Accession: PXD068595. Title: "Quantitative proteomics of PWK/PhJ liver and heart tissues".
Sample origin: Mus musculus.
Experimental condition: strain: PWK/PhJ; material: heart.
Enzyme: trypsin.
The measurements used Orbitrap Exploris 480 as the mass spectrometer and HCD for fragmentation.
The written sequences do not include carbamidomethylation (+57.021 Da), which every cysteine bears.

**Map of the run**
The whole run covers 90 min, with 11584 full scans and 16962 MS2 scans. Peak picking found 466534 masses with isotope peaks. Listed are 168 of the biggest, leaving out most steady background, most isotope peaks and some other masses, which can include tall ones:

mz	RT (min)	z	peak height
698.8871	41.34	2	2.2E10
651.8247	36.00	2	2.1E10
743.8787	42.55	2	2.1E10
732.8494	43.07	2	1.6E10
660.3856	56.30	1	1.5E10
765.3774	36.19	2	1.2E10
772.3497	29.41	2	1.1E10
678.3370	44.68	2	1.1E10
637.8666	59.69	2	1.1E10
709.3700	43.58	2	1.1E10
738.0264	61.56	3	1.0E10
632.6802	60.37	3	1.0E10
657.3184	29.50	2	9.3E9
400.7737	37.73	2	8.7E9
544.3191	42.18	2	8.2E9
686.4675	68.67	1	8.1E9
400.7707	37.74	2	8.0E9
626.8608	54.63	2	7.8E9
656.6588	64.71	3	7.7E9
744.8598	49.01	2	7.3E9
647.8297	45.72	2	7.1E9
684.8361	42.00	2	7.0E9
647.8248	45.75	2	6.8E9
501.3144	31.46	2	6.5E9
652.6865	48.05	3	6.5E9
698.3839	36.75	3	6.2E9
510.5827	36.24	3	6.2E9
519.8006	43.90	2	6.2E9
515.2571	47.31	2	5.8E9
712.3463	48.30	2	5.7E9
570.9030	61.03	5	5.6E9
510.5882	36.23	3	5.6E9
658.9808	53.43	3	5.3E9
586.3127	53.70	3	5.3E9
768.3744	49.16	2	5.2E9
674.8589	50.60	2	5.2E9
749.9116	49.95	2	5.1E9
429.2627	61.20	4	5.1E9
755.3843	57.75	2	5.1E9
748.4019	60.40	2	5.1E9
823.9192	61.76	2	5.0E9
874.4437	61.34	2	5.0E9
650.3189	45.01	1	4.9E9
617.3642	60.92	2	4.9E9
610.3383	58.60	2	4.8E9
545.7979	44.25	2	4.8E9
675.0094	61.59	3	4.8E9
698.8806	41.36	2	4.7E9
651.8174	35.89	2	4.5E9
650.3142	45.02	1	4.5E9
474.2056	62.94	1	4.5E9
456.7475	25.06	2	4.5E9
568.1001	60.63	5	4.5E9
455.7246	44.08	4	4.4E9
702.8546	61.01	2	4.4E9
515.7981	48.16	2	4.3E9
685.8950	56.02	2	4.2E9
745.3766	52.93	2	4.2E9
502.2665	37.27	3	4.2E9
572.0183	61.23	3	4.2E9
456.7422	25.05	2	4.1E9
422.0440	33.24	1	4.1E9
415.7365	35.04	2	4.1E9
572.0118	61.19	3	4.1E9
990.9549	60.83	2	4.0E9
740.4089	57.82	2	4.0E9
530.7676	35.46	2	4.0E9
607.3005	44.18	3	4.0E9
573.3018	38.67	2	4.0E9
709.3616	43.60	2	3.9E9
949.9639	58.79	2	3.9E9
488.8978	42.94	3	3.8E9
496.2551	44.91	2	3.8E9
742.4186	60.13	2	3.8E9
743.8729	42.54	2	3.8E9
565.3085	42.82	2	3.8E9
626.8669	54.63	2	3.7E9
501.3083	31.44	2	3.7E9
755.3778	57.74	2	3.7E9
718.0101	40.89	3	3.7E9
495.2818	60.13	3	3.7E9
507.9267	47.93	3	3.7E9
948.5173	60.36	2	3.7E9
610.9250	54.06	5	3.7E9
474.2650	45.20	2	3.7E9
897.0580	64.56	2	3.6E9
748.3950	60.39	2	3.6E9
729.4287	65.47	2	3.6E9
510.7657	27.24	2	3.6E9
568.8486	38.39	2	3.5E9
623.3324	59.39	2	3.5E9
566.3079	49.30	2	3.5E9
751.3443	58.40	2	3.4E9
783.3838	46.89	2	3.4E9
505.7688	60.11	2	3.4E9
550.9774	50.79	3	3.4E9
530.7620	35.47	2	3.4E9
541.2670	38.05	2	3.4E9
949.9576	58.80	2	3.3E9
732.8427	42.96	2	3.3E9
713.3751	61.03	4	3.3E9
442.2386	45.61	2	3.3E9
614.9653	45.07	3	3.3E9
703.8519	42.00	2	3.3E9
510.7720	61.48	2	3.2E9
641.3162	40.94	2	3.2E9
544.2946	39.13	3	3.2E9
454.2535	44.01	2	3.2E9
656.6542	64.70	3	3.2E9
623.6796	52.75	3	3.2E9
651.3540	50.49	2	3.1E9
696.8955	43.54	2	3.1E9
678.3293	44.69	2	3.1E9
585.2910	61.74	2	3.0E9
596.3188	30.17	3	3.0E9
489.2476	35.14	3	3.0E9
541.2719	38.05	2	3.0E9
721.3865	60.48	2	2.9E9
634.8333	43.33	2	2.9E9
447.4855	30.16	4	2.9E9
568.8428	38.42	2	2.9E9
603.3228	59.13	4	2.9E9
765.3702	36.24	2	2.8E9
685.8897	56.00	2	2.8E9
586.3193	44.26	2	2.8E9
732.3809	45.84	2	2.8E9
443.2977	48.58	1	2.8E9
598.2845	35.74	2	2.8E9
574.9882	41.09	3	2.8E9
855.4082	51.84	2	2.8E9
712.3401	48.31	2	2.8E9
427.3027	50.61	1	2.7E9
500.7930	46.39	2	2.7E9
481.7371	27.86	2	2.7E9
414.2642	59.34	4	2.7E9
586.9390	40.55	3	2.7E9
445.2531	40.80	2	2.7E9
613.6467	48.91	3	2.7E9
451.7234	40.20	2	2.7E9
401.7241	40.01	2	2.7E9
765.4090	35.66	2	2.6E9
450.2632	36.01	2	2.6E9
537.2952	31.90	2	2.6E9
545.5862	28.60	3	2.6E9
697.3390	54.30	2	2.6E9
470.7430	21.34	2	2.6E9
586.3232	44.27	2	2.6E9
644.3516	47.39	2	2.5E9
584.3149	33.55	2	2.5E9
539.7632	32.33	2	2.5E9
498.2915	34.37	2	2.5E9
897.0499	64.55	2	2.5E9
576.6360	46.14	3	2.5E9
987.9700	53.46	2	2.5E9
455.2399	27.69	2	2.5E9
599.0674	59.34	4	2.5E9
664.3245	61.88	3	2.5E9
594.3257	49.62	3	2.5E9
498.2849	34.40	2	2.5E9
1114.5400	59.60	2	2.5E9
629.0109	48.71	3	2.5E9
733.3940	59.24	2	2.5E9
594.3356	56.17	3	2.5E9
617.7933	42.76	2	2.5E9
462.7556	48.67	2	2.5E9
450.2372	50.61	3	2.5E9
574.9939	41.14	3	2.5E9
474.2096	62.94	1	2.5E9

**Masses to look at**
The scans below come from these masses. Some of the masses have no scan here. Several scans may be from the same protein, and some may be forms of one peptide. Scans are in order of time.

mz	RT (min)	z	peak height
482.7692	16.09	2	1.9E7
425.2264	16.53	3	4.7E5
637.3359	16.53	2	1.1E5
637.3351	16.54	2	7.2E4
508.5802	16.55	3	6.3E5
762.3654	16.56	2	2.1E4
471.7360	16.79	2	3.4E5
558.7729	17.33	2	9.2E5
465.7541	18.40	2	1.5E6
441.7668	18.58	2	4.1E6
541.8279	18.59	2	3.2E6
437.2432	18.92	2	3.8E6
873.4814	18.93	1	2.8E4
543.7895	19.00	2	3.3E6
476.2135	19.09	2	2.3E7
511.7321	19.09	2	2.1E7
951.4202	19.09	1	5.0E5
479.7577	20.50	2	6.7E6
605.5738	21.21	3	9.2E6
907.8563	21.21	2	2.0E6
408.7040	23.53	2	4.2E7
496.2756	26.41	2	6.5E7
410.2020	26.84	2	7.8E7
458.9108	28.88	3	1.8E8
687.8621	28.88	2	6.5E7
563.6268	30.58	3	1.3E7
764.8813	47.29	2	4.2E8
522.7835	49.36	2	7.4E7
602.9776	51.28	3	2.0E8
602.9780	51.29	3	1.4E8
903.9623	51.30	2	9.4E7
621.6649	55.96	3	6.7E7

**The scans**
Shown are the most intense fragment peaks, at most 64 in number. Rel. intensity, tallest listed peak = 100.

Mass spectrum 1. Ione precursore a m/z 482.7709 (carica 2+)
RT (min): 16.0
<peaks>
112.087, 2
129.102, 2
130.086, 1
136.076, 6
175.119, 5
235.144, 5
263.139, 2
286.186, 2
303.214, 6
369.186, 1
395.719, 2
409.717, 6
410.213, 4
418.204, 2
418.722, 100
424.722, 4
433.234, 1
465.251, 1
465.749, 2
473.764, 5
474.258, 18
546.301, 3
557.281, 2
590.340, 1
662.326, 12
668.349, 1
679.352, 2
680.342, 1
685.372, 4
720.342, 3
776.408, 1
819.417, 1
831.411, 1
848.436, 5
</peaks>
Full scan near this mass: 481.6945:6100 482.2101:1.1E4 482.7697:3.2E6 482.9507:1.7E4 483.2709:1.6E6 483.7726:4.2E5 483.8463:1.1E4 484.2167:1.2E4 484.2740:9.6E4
Interpretation: VYRQDRK (0.90)
From: Sarcoplasmic/endoplasmic reticulum calcium ATPase 2 (Atp2a2, O55143)
Assigned peaks: precursor-17(2+) 474.258 | b5 662.326 | b6(2+) 409.717 | immonium Y 136.076 | y2 303.214 | a2 235.144 | precursor-18(2+) 473.764 | y6-17 848.436 | y5-17 685.372 | y6-17(2+) 424.722 | y4 546.301 | y1-18 129.102 | y2-17 286.186 | immonium R-17 112.087 | b2 263.139 | y6(2+) 433.234 | y1-17 130.086

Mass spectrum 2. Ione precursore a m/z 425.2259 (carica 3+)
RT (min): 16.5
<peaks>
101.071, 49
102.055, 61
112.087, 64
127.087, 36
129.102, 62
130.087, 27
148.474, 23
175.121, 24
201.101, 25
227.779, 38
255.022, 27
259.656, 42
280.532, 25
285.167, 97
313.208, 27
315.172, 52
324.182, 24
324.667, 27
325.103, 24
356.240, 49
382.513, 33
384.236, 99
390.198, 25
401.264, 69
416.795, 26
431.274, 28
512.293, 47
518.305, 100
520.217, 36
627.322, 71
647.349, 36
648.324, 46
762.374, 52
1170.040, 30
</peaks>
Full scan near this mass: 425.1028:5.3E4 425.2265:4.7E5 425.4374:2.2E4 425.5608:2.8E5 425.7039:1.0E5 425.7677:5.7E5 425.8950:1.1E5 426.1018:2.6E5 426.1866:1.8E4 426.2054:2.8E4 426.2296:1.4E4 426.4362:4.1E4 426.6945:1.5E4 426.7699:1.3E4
Interpretation: RQVQDESQRK (0.99)
From: Plectin (Plec, Q9QXS1)
Assigned peaks: y4 518.305 | b3 384.236 | b2 285.167 | b5 627.322 | immonium R-17 112.087 | y1-18 129.102 | immonium E 102.055 | y6 762.374 | y5-18(2+) 315.172 | immonium Q 101.071 | a3 356.240 | b4 512.293 | y4(2+) 259.656 | y5 647.349 | y3 431.274 | y1-17 130.087

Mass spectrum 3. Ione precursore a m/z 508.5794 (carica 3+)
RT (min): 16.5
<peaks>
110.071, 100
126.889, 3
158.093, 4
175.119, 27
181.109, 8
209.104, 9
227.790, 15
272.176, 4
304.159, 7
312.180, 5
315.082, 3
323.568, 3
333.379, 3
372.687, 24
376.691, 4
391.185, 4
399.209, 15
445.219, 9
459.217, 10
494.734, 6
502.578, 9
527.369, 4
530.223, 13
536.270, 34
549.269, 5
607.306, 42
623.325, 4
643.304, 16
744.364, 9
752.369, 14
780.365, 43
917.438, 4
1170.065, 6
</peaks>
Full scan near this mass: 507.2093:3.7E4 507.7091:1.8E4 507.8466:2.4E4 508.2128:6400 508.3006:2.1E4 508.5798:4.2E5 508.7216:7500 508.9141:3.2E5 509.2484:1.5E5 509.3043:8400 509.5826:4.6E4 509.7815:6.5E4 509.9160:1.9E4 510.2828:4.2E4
Interpretation: ERDELHHAHSHR (0.99)
From: Histidine rich calcium binding protein (Hrc, G5E8J6)
Assigned peaks: immonium H 110.071 | b6 780.365 | y5 607.306 | y4 536.270 | y1 175.119 | y6(2+) 372.687 | b5 643.304 | y3 399.209 | a6 752.369 | b4 530.223 | b7(2+) 459.217 | internal-HA 209.104 | precursor-18(3+) 502.578 | y6 744.364 | internal-HA-28 181.109 | y5(2+) 304.159 | b8(2+) 494.734 | y2 312.180 | y1-17 158.093

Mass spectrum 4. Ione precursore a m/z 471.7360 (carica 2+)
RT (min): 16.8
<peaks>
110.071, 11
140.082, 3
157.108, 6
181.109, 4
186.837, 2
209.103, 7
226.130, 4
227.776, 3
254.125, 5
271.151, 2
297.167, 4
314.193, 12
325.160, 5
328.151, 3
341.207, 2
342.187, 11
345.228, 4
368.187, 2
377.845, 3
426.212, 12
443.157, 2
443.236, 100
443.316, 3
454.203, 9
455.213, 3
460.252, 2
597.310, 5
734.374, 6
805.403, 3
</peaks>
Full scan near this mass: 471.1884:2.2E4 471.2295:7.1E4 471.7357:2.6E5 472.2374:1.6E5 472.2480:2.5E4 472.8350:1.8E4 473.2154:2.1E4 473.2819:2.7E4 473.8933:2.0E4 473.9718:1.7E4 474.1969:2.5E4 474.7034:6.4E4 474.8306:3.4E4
Interpretation: HAHHDLGR (0.99)
From: Histidine rich calcium binding protein (Hrc, G5E8J6)
Assigned peaks: immonium H 110.071 | b2 209.103 | y6 734.374 | y1-18 157.108 | y5 597.310 | y3 345.228 | a2 181.109 | y7 805.403 | b3-18 328.151 | y4 460.252

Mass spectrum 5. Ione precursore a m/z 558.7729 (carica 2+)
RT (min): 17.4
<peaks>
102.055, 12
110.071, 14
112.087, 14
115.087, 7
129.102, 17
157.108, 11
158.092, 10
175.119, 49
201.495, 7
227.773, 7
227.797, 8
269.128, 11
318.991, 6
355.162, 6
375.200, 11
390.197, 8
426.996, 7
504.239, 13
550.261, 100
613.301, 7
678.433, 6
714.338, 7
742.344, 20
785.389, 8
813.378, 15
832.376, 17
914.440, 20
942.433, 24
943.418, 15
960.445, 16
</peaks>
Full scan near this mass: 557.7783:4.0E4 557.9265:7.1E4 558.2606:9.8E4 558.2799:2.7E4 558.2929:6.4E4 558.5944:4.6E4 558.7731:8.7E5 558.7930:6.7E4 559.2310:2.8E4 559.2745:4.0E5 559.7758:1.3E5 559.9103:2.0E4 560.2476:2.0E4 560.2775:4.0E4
Interpretation: RQAQEEAER (0.99)
From: Plectin (Plec, Q9QXS1)
Assigned peaks: precursor-17(2+) 550.261 | y1 175.119 | b8 942.433 | b6 742.344 | y7 832.376 | y8 960.445 | y8-17 943.418 | b7 813.378 | immonium R-17 112.087 | y4 504.239 | immonium E 102.055 | y1-18 157.108 | y3 375.200 | y1-17 158.092 | a7 785.389 | b5 613.301

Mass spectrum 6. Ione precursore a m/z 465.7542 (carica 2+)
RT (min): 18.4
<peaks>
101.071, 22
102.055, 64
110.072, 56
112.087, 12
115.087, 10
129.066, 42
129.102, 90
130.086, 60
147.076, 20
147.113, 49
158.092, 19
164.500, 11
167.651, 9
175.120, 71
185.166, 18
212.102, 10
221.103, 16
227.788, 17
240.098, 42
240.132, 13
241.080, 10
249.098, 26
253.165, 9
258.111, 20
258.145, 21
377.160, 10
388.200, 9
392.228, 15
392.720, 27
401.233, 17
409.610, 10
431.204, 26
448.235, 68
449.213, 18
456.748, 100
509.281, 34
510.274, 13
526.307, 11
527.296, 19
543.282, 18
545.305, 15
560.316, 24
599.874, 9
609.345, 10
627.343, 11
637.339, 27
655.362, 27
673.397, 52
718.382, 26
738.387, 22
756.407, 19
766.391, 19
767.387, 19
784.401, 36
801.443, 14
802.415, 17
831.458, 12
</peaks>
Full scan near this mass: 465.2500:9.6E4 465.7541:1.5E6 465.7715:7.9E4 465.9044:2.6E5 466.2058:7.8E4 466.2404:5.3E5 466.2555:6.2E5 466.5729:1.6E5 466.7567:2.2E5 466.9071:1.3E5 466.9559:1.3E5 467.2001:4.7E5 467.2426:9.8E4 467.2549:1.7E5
Interpretation: EQLRQEK (0.99)
From: Plectin (Plec, Q9QXS1)
Assigned peaks: precursor-18(2+) 456.748 | y1-18 129.102 | a1 102.055 | y1-17 130.086 | y5 673.397 | y1 147.113 | b2-18 240.098 | b6 784.401 | b4-18 509.281 | b5 655.362 | b5-18 637.339 | y6-17(2+) 392.720 | y4 560.316 | immonium Q 101.071 | y2-18 258.145 | b2 258.111 | b4 527.296 | b6-18 766.391 | y4-17 543.282 | y6(2+) 401.233 | y6-18(2+) 392.228 | y6 801.443 | b4-17 510.274 | immonium R-17 112.087 | internal-QLRQ 526.307 | b2-17 241.080

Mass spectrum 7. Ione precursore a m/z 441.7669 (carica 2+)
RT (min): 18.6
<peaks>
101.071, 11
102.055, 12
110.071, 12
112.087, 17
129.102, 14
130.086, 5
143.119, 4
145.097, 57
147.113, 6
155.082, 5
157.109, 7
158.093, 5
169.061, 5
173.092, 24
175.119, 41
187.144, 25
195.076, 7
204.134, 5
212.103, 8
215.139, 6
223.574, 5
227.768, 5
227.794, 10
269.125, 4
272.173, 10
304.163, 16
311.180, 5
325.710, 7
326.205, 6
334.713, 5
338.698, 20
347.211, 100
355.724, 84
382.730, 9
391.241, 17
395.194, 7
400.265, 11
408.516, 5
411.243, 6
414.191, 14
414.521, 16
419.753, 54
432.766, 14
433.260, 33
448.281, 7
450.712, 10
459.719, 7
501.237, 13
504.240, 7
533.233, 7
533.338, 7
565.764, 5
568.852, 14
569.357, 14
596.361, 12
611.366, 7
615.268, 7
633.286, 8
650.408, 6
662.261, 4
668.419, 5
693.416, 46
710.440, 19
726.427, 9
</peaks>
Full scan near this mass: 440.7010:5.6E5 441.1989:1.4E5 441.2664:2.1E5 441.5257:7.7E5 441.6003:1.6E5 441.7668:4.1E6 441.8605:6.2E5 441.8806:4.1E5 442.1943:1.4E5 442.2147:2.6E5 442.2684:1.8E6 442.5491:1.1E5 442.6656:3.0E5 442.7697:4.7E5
Interpretation: TAPGRKPR (0.98)
From: High mobility group protein HMG-I/HMG-Y (Hmga1, P17095)
Assigned peaks: y6-17(2+) 347.211 | y6(2+) 355.724 | a2 145.097 | y6-17 693.416 | y1 175.119 | precursor-17(2+) 433.260 | b2 173.092 | y6 710.440 | immonium R-17 112.087 | y7(2+) 391.241 | precursor-18(2+) 432.766 | y5-17 596.361 | y3 400.265 | y2 272.173 | y7-17(2+) 382.730 | b6 611.366 | y1-18 157.109 | b2-18 155.082 | y1-17 158.093 | internal-PGR 311.180

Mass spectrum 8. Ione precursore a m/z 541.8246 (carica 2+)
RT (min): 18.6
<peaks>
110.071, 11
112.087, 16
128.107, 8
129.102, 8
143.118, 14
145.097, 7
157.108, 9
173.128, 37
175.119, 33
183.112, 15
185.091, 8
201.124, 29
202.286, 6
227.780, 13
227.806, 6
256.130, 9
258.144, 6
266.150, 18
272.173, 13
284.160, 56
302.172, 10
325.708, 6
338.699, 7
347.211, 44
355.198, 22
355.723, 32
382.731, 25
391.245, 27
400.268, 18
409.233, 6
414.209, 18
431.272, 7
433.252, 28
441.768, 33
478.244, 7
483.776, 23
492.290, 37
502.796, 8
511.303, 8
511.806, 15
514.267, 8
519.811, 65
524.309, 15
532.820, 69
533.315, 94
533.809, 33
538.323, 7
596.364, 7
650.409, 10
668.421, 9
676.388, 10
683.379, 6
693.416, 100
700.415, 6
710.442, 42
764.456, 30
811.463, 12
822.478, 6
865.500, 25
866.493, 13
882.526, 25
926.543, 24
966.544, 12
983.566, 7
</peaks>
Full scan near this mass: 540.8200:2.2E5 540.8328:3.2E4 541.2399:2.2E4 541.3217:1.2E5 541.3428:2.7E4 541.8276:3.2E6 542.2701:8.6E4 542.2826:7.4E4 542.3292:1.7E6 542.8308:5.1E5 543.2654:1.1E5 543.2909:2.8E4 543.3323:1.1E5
Relative to scan 7, the neutral mass is about 200.12 Da heavier. The two peak together, so the shorter may have broken off the longer in the ion source. Shared peaks include scan 7's y1, y2, y3, y6, y6(2+) and y7(2+). Moved by the same mass: that scan's b6 to 811.463 (b8 here).
Interpretation: VTTAPGRKPR (0.99)
From: High mobility group protein HMG-I/HMG-Y (Hmga1, P17095)
Assigned peaks: y6-17 693.416 | precursor-17(2+) 533.315 | precursor-18(2+) 532.820 | b3-18 284.160 | y6-17(2+) 347.211 | y6 710.442 | y9(2+) 492.290 | a2 173.128 | y1 175.119 | y8(2+) 441.768 | y6(2+) 355.723 | y7-17 764.456 | b2 201.124 | y8-17(2+) 433.252 | y7(2+) 391.245 | y8 882.526 | y8-17 865.500 | y7-17(2+) 382.731 | y9-17(2+) 483.776 | b4-18 355.198 | y3 400.268 | immonium R-17 112.087 | b2-18 183.112 | y2 272.173 | y9-17 966.544 | b8 811.463 | b3 302.172 | y1-18 157.108 | y5-17 596.364 | y9 983.566 | b7 683.379

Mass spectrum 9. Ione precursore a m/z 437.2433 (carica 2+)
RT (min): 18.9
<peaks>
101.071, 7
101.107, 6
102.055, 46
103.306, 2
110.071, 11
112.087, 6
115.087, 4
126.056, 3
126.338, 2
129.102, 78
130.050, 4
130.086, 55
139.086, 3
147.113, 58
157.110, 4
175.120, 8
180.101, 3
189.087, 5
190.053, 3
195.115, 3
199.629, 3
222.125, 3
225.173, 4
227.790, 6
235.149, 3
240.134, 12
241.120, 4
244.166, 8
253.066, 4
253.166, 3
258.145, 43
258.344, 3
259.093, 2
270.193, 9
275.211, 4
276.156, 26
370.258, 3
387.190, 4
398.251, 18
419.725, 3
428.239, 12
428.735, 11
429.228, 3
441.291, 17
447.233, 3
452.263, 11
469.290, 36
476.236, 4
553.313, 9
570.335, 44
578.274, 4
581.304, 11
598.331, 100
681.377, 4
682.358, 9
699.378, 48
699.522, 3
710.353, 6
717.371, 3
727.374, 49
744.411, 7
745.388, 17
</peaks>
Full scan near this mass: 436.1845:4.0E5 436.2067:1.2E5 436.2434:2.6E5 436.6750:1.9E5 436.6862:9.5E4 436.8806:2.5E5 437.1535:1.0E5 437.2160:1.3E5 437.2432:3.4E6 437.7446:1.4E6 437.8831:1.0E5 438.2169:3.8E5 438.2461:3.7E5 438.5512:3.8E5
Interpretation: RLQAEEK (0.99)
From: Plectin (Plec, Q9QXS1)
Assigned peaks: b5 598.331 | y1-18 129.102 | y1 147.113 | y1-17 130.086 | b6 727.374 | a6 699.378 | immonium E 102.055 | a5 570.335 | y2-18 258.145 | b4 469.290 | y2 276.156 | b3 398.251 | a4 441.291 | precursor-18(2+) 428.239 | b5-17 581.304 | b4-17 452.263 | precursor-17(2+) 428.735 | b2 270.193 | immonium Q 101.071 | immonium R-17 112.087 | b6-17 710.353 | immonium K 101.107 | y4 476.236 | y3-18 387.190 | b2-17 253.166 | a3 370.258 | b4(2+) 235.149 | internal-EE 259.093

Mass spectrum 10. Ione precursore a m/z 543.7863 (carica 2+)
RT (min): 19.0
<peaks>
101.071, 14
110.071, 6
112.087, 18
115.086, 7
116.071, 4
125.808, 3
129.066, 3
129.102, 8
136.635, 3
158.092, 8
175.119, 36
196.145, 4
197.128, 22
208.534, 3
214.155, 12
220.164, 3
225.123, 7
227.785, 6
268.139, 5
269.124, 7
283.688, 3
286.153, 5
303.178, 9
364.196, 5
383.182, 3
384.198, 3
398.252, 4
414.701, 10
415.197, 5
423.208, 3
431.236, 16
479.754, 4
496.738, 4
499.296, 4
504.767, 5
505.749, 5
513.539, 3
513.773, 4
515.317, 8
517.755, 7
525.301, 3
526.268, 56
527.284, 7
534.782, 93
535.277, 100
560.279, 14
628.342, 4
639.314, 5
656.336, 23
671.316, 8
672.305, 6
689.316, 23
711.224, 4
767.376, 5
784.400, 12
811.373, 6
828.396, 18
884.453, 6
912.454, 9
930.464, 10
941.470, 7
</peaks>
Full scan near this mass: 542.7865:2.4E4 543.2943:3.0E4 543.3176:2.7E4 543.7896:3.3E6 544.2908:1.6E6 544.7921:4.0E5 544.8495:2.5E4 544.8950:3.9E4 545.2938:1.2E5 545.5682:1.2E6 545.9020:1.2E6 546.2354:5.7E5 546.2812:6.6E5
Interpretation: QLREEQQR (0.99)
From: Plectin (Plec, Q9QXS1)
Assigned peaks: precursor-17(2+) 535.277 | precursor-18(2+) 534.782 | y1 175.119 | y5 689.316 | b5 656.336 | y6-17 828.396 | immonium R-17 112.087 | y3 431.236 | a1 101.071 | y4 560.279 | b6 784.400 | a2 214.155 | y6-17(2+) 414.701 | b7 912.454 | y2 303.178 | y1-17 158.092 | y5-18 671.316 | b4 527.284 | y7-17 941.470 | b2-17 225.123 | a7 884.453 | y5-17 672.305 | b6-17 767.376 | b5-17 639.314 | y2-17 286.153 | y7(2+) 479.754 | a5 628.342 | b3 398.252 | a4 499.296 | y6(2+) 423.208

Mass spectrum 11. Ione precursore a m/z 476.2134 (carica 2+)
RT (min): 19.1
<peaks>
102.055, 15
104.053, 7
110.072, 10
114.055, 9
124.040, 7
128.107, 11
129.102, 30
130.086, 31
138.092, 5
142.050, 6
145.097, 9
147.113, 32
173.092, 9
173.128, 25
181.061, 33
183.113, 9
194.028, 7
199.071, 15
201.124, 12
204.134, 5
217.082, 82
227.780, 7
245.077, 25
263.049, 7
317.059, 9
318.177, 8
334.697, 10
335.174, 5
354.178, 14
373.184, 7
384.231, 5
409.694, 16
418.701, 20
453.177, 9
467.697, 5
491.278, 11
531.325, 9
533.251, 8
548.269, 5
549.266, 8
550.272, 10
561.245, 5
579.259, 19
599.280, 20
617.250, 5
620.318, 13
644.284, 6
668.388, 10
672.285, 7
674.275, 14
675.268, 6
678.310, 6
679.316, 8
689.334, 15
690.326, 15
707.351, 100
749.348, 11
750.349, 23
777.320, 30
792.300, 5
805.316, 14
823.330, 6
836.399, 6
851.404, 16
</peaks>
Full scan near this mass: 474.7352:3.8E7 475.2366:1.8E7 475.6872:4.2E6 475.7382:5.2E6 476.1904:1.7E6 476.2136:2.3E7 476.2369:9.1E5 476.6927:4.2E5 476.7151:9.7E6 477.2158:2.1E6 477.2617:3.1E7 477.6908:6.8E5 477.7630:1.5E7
Interpretation: DESERGMK (0.99)
From: Tropomyosin alpha-1 chain (Tpm1, P58771) (or a close relative)
Assigned peaks: y6 707.351 | a2 217.082 | y1 147.113 | y1-17 130.086 | y1-18 129.102 | a7 777.320 | b2 245.077 | y7(2+) 418.701 | y7-18(2+) 409.694 | y6-18 689.334 | immonium E 102.055 | y6-17 690.326 | b7 805.316 | y6(2+) 354.178 | b6 674.275 | y5 620.318 | y4 491.278 | immonium M 104.053 | internal-SER 373.184 | y7 836.399 | y3 335.174 | b5 617.250 | precursor-17(2+) 467.697

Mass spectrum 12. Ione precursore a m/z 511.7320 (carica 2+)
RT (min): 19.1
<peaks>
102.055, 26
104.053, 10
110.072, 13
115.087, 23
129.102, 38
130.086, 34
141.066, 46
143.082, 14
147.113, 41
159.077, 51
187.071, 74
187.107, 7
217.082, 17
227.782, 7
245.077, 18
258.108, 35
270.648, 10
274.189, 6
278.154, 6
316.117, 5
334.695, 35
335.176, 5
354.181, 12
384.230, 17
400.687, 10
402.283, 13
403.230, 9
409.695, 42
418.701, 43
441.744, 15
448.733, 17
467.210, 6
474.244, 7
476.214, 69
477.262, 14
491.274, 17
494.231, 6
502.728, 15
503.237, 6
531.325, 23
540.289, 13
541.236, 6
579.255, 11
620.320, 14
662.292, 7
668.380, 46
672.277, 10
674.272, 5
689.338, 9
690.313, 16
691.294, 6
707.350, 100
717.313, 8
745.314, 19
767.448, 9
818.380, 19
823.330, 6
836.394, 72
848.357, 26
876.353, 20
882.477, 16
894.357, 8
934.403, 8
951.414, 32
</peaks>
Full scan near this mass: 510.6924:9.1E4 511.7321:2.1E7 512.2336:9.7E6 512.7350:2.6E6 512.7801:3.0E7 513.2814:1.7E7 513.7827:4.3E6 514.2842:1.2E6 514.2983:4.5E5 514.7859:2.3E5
Relative to scan 11, this peptide measures about 71.04 Da heavier. The two peak together, so the shorter may have broken off the longer in the ion source. Recurring here: scan 11's y1, y3, y4, y5, y6, y6(2+), y7 and y7(2+). Shifted by that mass: scan 11's b2 to 316.117 (b3 here), b6 to 745.314 (b7 here), b7 to 876.353 (b8 here).
Interpretation: ADESERGMK (0.99)
From: Tropomyosin alpha-1 chain (Tpm1, P58771) (or a close relative)
Assigned peaks: y6 707.350 | b2 187.071 | y7 836.394 | y8(2+) 476.214 | a2 159.077 | y7(2+) 418.701 | y7-18(2+) 409.695 | y1 147.113 | y1-18 129.102 | y1-17 130.086 | y8 951.414 | a8 848.357 | immonium E 102.055 | b8 876.353 | y7-18 818.380 | b7 745.314 | internal-DE 245.077 | y4 491.274 | internal-ES 217.082 | precursor-18(2+) 502.728 | y5 620.320 | y6(2+) 354.181 | immonium M 104.053 | y6-18 689.338 | a7 717.313 | y8-17 934.403 | y4-17 474.244 | y8-18(2+) 467.210 | y2 278.154 | b3 316.117 | y3 335.176

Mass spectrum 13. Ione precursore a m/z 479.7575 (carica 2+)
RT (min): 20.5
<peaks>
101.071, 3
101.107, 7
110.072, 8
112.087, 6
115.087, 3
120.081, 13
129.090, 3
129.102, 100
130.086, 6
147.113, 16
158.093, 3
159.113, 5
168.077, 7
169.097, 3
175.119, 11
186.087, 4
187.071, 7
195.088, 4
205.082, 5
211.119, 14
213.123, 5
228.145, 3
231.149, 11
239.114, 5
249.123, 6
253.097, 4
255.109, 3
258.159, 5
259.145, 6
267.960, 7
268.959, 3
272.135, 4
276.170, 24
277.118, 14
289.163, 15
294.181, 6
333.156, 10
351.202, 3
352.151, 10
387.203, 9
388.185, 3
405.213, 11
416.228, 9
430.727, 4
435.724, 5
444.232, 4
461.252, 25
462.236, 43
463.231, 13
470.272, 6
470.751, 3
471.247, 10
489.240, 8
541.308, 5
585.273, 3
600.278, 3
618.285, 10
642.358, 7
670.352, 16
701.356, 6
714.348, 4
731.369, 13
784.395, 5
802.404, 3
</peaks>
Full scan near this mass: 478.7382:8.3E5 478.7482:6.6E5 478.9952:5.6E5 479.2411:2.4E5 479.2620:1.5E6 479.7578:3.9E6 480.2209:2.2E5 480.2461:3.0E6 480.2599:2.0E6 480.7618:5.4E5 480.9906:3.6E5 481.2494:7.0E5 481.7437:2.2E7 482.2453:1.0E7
Interpretation: ARIEAENR (0.99)
From: Plectin (Plec, Q9QXS1)
Assigned peaks: b6 670.352 | y2 289.163 | b2-17 211.119 | y6 731.369 | y1 175.119 | precursor-17(2+) 471.247 | y5 618.285 | y4 489.240 | a6 642.358 | immonium R-17 112.087 | b4 470.272 | y7-17(2+) 435.724 | b5 541.308 | b7 784.395 | y2-17 272.135 | y6-17 714.348 | precursor-18(2+) 470.751 | b2 228.145 | y5-18 600.278 | y1-17 158.093

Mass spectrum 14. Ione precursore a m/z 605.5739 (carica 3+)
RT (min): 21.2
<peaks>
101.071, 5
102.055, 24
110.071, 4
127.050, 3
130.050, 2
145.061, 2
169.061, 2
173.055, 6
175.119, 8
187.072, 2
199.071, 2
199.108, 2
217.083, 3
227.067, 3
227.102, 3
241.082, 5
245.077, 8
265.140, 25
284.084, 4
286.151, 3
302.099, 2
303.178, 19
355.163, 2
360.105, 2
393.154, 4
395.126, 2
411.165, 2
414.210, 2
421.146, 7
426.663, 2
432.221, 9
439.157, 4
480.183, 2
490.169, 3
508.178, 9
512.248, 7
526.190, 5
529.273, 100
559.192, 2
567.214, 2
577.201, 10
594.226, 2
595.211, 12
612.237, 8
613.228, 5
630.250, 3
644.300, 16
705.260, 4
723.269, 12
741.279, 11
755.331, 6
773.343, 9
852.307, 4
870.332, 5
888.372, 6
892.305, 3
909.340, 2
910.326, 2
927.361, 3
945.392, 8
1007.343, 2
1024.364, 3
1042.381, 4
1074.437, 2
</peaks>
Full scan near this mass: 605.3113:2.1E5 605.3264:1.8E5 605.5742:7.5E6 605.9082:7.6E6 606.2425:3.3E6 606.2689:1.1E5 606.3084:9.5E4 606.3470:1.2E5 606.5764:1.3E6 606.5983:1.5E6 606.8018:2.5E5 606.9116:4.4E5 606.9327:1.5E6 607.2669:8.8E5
Interpretation: EGDHSSQEGDEDPEQR (0.99)
From: Histidine rich calcium binding protein (Hrc, G5E8J6)
Assigned peaks: y4 529.273 | y4(2+) 265.140 | a1 102.055 | y2 303.178 | y5 644.300 | b6-18 595.211 | b7-18 723.269 | b7 741.279 | b11-18(2+) 577.201 | y3 432.221 | b5-18 508.178 | y6 773.343 | y1 175.119 | y8 945.392 | internal-DE 245.077 | b4-18 421.146 | y4-17 512.248 | y7 888.372 | internal-GD 173.055 | y6-18 755.331 | immonium Q 101.071 | b5 526.190 | b6 613.228 | b8 870.332 | b10 1042.381 | b4 439.157 | immonium H 110.071 | b8-18 852.307 | b3-18 284.084 | b10-18 1024.364 | y2-17 286.151 | internal-DE-28 217.083 | internal-DE-18 227.067 | internal-PE 227.102 | b3 302.099 | internal-GD-28 145.061 | internal-DED 360.105 | y3-18 414.210 | b2 187.072 | a4 411.165 | b9-18 909.340 | y9 1074.437 | internal-PEQ 355.163 | b8-18(2+) 426.663 | b9-17 910.326 | b2-18 169.061 | internal-PE-28 199.108

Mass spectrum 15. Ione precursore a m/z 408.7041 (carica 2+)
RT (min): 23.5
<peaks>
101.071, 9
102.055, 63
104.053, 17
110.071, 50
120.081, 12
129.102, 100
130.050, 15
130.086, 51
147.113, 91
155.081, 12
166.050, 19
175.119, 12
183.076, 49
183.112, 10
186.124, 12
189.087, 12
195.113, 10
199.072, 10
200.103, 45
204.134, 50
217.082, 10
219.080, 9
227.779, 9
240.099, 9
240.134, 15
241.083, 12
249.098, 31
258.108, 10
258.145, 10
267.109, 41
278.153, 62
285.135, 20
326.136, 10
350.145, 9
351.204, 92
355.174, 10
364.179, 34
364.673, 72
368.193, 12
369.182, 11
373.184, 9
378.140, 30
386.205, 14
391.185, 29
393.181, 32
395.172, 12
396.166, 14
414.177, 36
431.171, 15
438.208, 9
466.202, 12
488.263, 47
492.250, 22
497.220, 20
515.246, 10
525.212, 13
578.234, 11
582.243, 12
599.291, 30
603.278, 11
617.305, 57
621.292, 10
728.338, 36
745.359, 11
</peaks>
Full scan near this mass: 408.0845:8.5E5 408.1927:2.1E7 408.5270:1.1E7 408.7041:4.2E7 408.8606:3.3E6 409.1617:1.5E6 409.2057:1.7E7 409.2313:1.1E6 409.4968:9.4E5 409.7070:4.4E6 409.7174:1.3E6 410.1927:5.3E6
Interpretation: unassigned
Seems to contain ions of: KEQESEVDMK [z=3] - y1 147.113 | b2 258.145 | y2 278.153 | b3 386.205 | y3 393.181 | y4 492.250 | b4 515.246 | y5 621.292

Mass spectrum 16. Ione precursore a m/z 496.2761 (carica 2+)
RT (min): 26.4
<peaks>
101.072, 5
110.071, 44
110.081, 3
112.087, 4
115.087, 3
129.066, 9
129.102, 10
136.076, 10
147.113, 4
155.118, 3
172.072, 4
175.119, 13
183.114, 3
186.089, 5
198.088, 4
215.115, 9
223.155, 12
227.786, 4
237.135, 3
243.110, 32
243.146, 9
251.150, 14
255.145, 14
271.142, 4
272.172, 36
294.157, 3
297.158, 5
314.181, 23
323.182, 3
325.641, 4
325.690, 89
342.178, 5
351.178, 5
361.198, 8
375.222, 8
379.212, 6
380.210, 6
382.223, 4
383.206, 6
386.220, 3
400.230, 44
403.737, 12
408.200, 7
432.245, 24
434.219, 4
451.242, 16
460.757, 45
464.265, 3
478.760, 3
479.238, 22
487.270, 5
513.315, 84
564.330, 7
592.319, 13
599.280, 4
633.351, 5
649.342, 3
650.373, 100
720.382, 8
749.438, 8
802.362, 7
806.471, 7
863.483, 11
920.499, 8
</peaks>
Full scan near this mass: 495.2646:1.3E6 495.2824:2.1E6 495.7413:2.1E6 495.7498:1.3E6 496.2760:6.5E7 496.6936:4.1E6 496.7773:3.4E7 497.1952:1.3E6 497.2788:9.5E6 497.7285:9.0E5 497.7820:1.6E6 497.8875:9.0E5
Interpretation: QGRSPYKR (0.50)
From: PR domain-containing protein 11 (Prdm11, A2AGX3), if the peptide is right
Assigned peaks: y5 650.373 | y5(2+) 325.690 | y7(2+) 432.245 | y1 175.119 | y6(2+) 403.737 | y7 863.483 | immonium Y 136.076 | b4(2+) 215.115 | y6 806.471 | precursor-18(2+) 487.270 | b2 186.089 | a1 101.072 | y5-17 633.351 | immonium R-17 112.087

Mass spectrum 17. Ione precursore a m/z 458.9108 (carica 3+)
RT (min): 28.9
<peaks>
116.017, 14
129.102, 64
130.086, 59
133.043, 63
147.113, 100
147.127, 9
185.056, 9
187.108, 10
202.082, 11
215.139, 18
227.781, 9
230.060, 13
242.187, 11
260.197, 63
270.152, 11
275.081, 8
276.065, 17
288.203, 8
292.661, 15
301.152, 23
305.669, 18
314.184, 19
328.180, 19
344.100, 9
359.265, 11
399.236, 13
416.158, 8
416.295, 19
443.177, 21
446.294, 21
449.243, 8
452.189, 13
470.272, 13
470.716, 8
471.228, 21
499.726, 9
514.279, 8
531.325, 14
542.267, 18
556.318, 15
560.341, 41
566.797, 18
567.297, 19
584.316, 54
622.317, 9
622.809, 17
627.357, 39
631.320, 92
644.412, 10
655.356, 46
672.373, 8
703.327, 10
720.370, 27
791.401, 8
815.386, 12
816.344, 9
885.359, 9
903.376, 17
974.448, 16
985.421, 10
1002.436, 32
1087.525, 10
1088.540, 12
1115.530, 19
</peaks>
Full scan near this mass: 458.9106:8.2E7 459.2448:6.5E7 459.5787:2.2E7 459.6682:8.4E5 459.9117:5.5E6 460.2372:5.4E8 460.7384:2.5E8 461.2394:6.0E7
Interpretation: IERANACNSVIK (0.99)
From: Sarcoplasmic/endoplasmic reticulum calcium ATPase 2 (Atp2a2, O55143)
Assigned peaks: y1 147.113 | y11(2+) 631.320 | y1-18 129.102 | y2 260.197 | immonium C(cam) 133.043 | y1-17 130.086 | b5 584.316 | b6 655.356 | y5 560.341 | a6 627.357 | y6 720.370 | internal-NSV 301.152 | internal-ERAN 471.228 | y4 446.294 | y10(2+) M+1 567.297 | b10 1115.530 | b6(2+) 328.180 | a2 215.139 | y10(2+) 566.797 | y11-17(2+) 622.809 | a5 556.318 | b5(2+) 292.661 | b4 470.272 | b3 399.236 | b7 815.386 | y2-18 242.187 | y3 359.265 | internal-NS 202.082 | a10 1087.525 | internal-SV 187.108 | b9-18(2+) 499.726 | y11-18(2+) 622.317 | y7 791.401 | internal-CN 275.081

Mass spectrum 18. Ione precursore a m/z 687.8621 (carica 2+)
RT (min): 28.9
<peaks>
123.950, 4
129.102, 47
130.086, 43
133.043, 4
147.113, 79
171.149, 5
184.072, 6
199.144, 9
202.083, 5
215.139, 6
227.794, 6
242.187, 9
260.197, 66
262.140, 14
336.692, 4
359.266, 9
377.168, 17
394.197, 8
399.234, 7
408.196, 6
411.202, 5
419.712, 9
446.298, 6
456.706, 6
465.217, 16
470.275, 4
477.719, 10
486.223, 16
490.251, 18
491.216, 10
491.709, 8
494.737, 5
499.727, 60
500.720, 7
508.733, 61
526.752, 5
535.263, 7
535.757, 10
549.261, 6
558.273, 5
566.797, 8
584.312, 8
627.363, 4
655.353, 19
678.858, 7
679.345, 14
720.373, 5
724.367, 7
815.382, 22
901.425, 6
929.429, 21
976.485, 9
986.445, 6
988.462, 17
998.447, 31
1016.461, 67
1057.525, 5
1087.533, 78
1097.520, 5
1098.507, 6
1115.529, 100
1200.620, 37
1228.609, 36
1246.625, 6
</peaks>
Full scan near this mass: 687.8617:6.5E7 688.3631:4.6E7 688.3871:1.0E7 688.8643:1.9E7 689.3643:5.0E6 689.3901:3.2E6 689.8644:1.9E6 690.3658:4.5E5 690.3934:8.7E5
Same neutral mass as scan 17, in a different charge state and at about the same time. Shared peaks include that scan's b7, b10, y1, y2, y3, y4, y6 and y10(2+).
Interpretation: IERANACNSVIK (0.99)
From: Sarcoplasmic/endoplasmic reticulum calcium ATPase 2 (Atp2a2, O55143)
Assigned peaks: b10 1115.529 | y1 147.113 | a10 1087.533 | b9 1016.461 | y2 260.197 | b9(2+) 508.733 | b9-18(2+) 499.727 | y1-18 129.102 | y1-17 130.086 | a11 1200.620 | b11 1228.609 | b9-18 998.447 | b7 815.382 | b8 929.429 | b6 655.353 | a9 988.462 | b8(2+) 465.217 | precursor-17(2+) 679.345 | y2-18 242.187 | y3 359.266 | y9 976.485 | y10(2+) 566.797 | b5 584.312 | b3 399.234 | precursor-18(2+) 678.858 | a2 215.139 | y4 446.298 | internal-NS-18 184.072 | b10-17 1098.507 | b10-18(2+) 549.261 | b7(2+) 408.196 | b8-17(2+) 456.706 | b10-18 1097.520 | internal-NS 202.083 | y6 720.373 | b10(2+) 558.273 | b4 470.275 | immonium C(cam) 133.043

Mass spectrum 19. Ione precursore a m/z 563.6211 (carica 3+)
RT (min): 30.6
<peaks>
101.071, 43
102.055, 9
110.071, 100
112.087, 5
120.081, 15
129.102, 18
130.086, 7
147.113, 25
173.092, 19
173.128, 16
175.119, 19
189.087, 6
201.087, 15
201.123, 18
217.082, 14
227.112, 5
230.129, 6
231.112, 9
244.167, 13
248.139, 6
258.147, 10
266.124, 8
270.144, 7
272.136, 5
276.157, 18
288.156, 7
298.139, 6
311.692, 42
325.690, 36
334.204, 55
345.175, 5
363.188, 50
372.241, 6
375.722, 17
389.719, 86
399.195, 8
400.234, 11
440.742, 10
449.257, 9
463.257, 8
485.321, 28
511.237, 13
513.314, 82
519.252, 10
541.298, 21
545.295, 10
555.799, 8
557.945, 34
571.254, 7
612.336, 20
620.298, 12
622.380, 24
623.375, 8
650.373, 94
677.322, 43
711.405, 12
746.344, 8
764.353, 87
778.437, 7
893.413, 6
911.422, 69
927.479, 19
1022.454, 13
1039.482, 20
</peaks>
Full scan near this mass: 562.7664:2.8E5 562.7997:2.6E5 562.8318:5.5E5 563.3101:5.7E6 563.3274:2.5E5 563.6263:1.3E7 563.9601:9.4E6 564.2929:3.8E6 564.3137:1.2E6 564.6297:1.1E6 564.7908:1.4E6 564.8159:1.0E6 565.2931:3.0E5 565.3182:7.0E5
Interpretation: SRGVLHQFSGTETNR (0.99)
From: Adenylate kinase 4, mitochondrial (Ak4, Q9WUR9)
Assigned peaks: immonium H 110.071 | b6 650.373 | y7 764.353 | b7(2+) 389.719 | b5 513.314 | y8 911.422 | y6 677.322 | immonium Q 101.071 | b6(2+) 325.690 | precursor-17(3+) 557.945 | a5 485.321 | a6 622.380 | y9 1039.482 | y1 175.119 | immonium F 120.081 | y9-17 1022.454 | y9-18(2+) 511.237 | y5 620.298 | b4 400.234 | y4 519.252 | immonium E 102.055 | b8(2+) 463.257 | internal-HQ 266.124 | y7-18 746.344 | b7 778.437 | y8-18 893.413 | y2-17 272.136 | b2-17 227.112 | immonium R-17 112.087
Probably co-isolated: AESEVAPEAPK [z=2] - y1 147.113 | b2 201.087 | y2 244.167 | y5 541.298 | y6 612.336 | y7 711.405 | y9 927.479

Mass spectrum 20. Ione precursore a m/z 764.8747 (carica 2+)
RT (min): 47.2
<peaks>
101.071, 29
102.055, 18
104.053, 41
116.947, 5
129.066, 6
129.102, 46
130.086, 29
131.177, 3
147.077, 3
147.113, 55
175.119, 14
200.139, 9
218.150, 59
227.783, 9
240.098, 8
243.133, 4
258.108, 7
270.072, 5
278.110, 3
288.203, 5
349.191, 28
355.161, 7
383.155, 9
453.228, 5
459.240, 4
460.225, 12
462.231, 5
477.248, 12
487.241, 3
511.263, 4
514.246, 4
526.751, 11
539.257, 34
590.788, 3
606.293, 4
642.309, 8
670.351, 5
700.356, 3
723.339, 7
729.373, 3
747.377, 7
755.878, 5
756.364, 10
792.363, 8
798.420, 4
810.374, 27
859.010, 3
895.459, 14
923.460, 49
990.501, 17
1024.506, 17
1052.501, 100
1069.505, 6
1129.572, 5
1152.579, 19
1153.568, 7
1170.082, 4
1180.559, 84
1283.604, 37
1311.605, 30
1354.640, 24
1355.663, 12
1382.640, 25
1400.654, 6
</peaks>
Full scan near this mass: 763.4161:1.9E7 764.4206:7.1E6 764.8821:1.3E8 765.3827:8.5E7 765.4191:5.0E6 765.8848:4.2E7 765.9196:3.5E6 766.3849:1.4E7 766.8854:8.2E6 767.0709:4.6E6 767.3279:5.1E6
Interpretation: none found

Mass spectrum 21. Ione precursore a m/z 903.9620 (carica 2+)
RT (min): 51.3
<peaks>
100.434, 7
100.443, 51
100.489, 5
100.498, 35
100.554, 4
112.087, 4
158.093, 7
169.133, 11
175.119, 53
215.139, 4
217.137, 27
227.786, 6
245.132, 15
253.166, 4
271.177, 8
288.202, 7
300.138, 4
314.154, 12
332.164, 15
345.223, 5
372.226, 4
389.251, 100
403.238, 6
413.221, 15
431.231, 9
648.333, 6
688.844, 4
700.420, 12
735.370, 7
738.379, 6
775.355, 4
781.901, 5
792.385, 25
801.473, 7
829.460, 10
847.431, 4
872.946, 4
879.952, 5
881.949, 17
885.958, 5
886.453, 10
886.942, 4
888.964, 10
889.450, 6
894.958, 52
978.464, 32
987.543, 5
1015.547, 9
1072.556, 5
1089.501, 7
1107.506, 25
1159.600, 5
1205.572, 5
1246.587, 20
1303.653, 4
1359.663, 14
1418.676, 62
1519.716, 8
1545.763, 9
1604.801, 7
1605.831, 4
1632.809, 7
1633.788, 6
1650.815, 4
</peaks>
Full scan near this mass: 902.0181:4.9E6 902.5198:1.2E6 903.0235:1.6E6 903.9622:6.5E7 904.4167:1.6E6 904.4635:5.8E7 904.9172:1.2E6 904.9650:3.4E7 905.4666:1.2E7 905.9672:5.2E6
Interpretation: IMSVIREWGSGSDTLR (0.99)
From: Sarcoplasmic/endoplasmic reticulum calcium ATPase 2 (Atp2a2, O55143)
Assigned peaks: y3 389.251 | b13 1418.676 | y1 175.119 | precursor-18(2+) 894.958 | y9 978.464 | a2 217.137 | y10 1107.506 | y8 792.385 | y11-17 1246.587 | b3 332.164 | b2 245.132 | b4-18 413.221 | y12-17 1359.663 | b3-18 314.154 | b6 700.420 | b7 829.460 | y14-17 1545.763 | b8 1015.547 | b4 431.231 | y2-17 271.177 | b14 1519.716 | y1-17 158.093 | y2 288.202 | b15 1632.809 | a15 1604.801 | y10-18 1089.501 | y7 735.370 | y13(2+) 738.379 | a4 403.238 | y6 648.333 | b9 1072.556 | y14(2+) 781.901 | b10 1159.600 | a8 987.543 | y12(2+) 688.844 | immonium R-17 112.087 | y15(2+) 847.431 | b12 1303.653 | y8-17 775.355 | internal-TL 215.139 | y3-17 372.226

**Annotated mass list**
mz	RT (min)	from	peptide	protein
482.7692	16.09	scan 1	VYRQDRK	Atp2a2
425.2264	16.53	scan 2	RQVQDESQRK	Plec
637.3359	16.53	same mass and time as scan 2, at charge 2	RQVQDESQRK	Plec
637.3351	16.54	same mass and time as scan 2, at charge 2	RQVQDESQRK	Plec
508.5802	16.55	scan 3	ERDELHHAHSHR	Hrc
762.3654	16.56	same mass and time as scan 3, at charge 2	ERDELHHAHSHR	Hrc
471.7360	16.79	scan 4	HAHHDLGR	Hrc
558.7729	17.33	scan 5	RQAQEEAER	Plec
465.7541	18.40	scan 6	EQLRQEK	Plec
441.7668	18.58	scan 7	TAPGRKPR	Hmga1
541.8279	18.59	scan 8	VTTAPGRKPR	Hmga1
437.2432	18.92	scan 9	RLQAEEK	Plec
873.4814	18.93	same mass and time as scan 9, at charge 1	RLQAEEK	Plec
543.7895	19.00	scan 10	QLREEQQR	Plec
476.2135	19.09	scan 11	DESERGMK	Tpm1 (or a close relative)
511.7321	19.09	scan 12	ADESERGMK	Tpm1 (or a close relative)
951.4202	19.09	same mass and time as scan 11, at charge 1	DESERGMK	Tpm1 (or a close relative)
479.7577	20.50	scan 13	ARIEAENR	Plec
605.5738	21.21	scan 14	EGDHSSQEGDEDPEQR	Hrc
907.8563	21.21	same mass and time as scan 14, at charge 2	EGDHSSQEGDEDPEQR	Hrc
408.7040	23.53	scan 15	not assigned	-
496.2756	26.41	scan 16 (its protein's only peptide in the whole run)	QGRSPYKR (uncertain)	Prdm11, if the peptide is right (rests on one peptide)
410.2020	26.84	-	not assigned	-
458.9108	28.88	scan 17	IERANACNSVIK	Atp2a2
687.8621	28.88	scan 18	IERANACNSVIK	Atp2a2
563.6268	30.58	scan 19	SRGVLHQFSGTETNR	Ak4
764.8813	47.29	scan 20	not assigned	-
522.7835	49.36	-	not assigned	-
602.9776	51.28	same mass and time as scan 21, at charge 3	IMSVIREWGSGSDTLR	Atp2a2
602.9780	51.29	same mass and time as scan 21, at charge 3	IMSVIREWGSGSDTLR	Atp2a2
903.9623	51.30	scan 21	IMSVIREWGSGSDTLR	Atp2a2
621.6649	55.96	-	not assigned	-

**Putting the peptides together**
- Scans 1, 17, 18 and 21: 3 peptides of Sarcoplasmic/endoplasmic reticulum calcium ATPase 2 (Atp2a2, O55143). These scans cover residues 129-135, 465-476 and 544-559 of its 1044 residues.
- Scans 2, 5, 6, 9, 10 and 13: 6 peptides of Plectin (Plec, Q9QXS1). These scans cover residues 1391-1397, 1635-1643, 1646-1655, 2191-2197, 2390-2397 and 2674-2681 of its 4691 residues.
- Scans 3, 4 and 14: 3 peptides of Histidine rich calcium binding protein (Hrc, G5E8J6). These scans cover residues 203-214, 412-419 and 523-538 of its 738 residues.
- Scans 7 and 8: 2 peptides of High mobility group protein HMG-I/HMG-Y (Hmga1, P17095). These scans cover residues 75-84 of its 107 residues.
- Scans 11 and 12: 2 peptides of Tropomyosin alpha-1 chain (Tpm1, P58771). These scans cover residues 120-128 of its 284 residues. Each could also come from a close relative.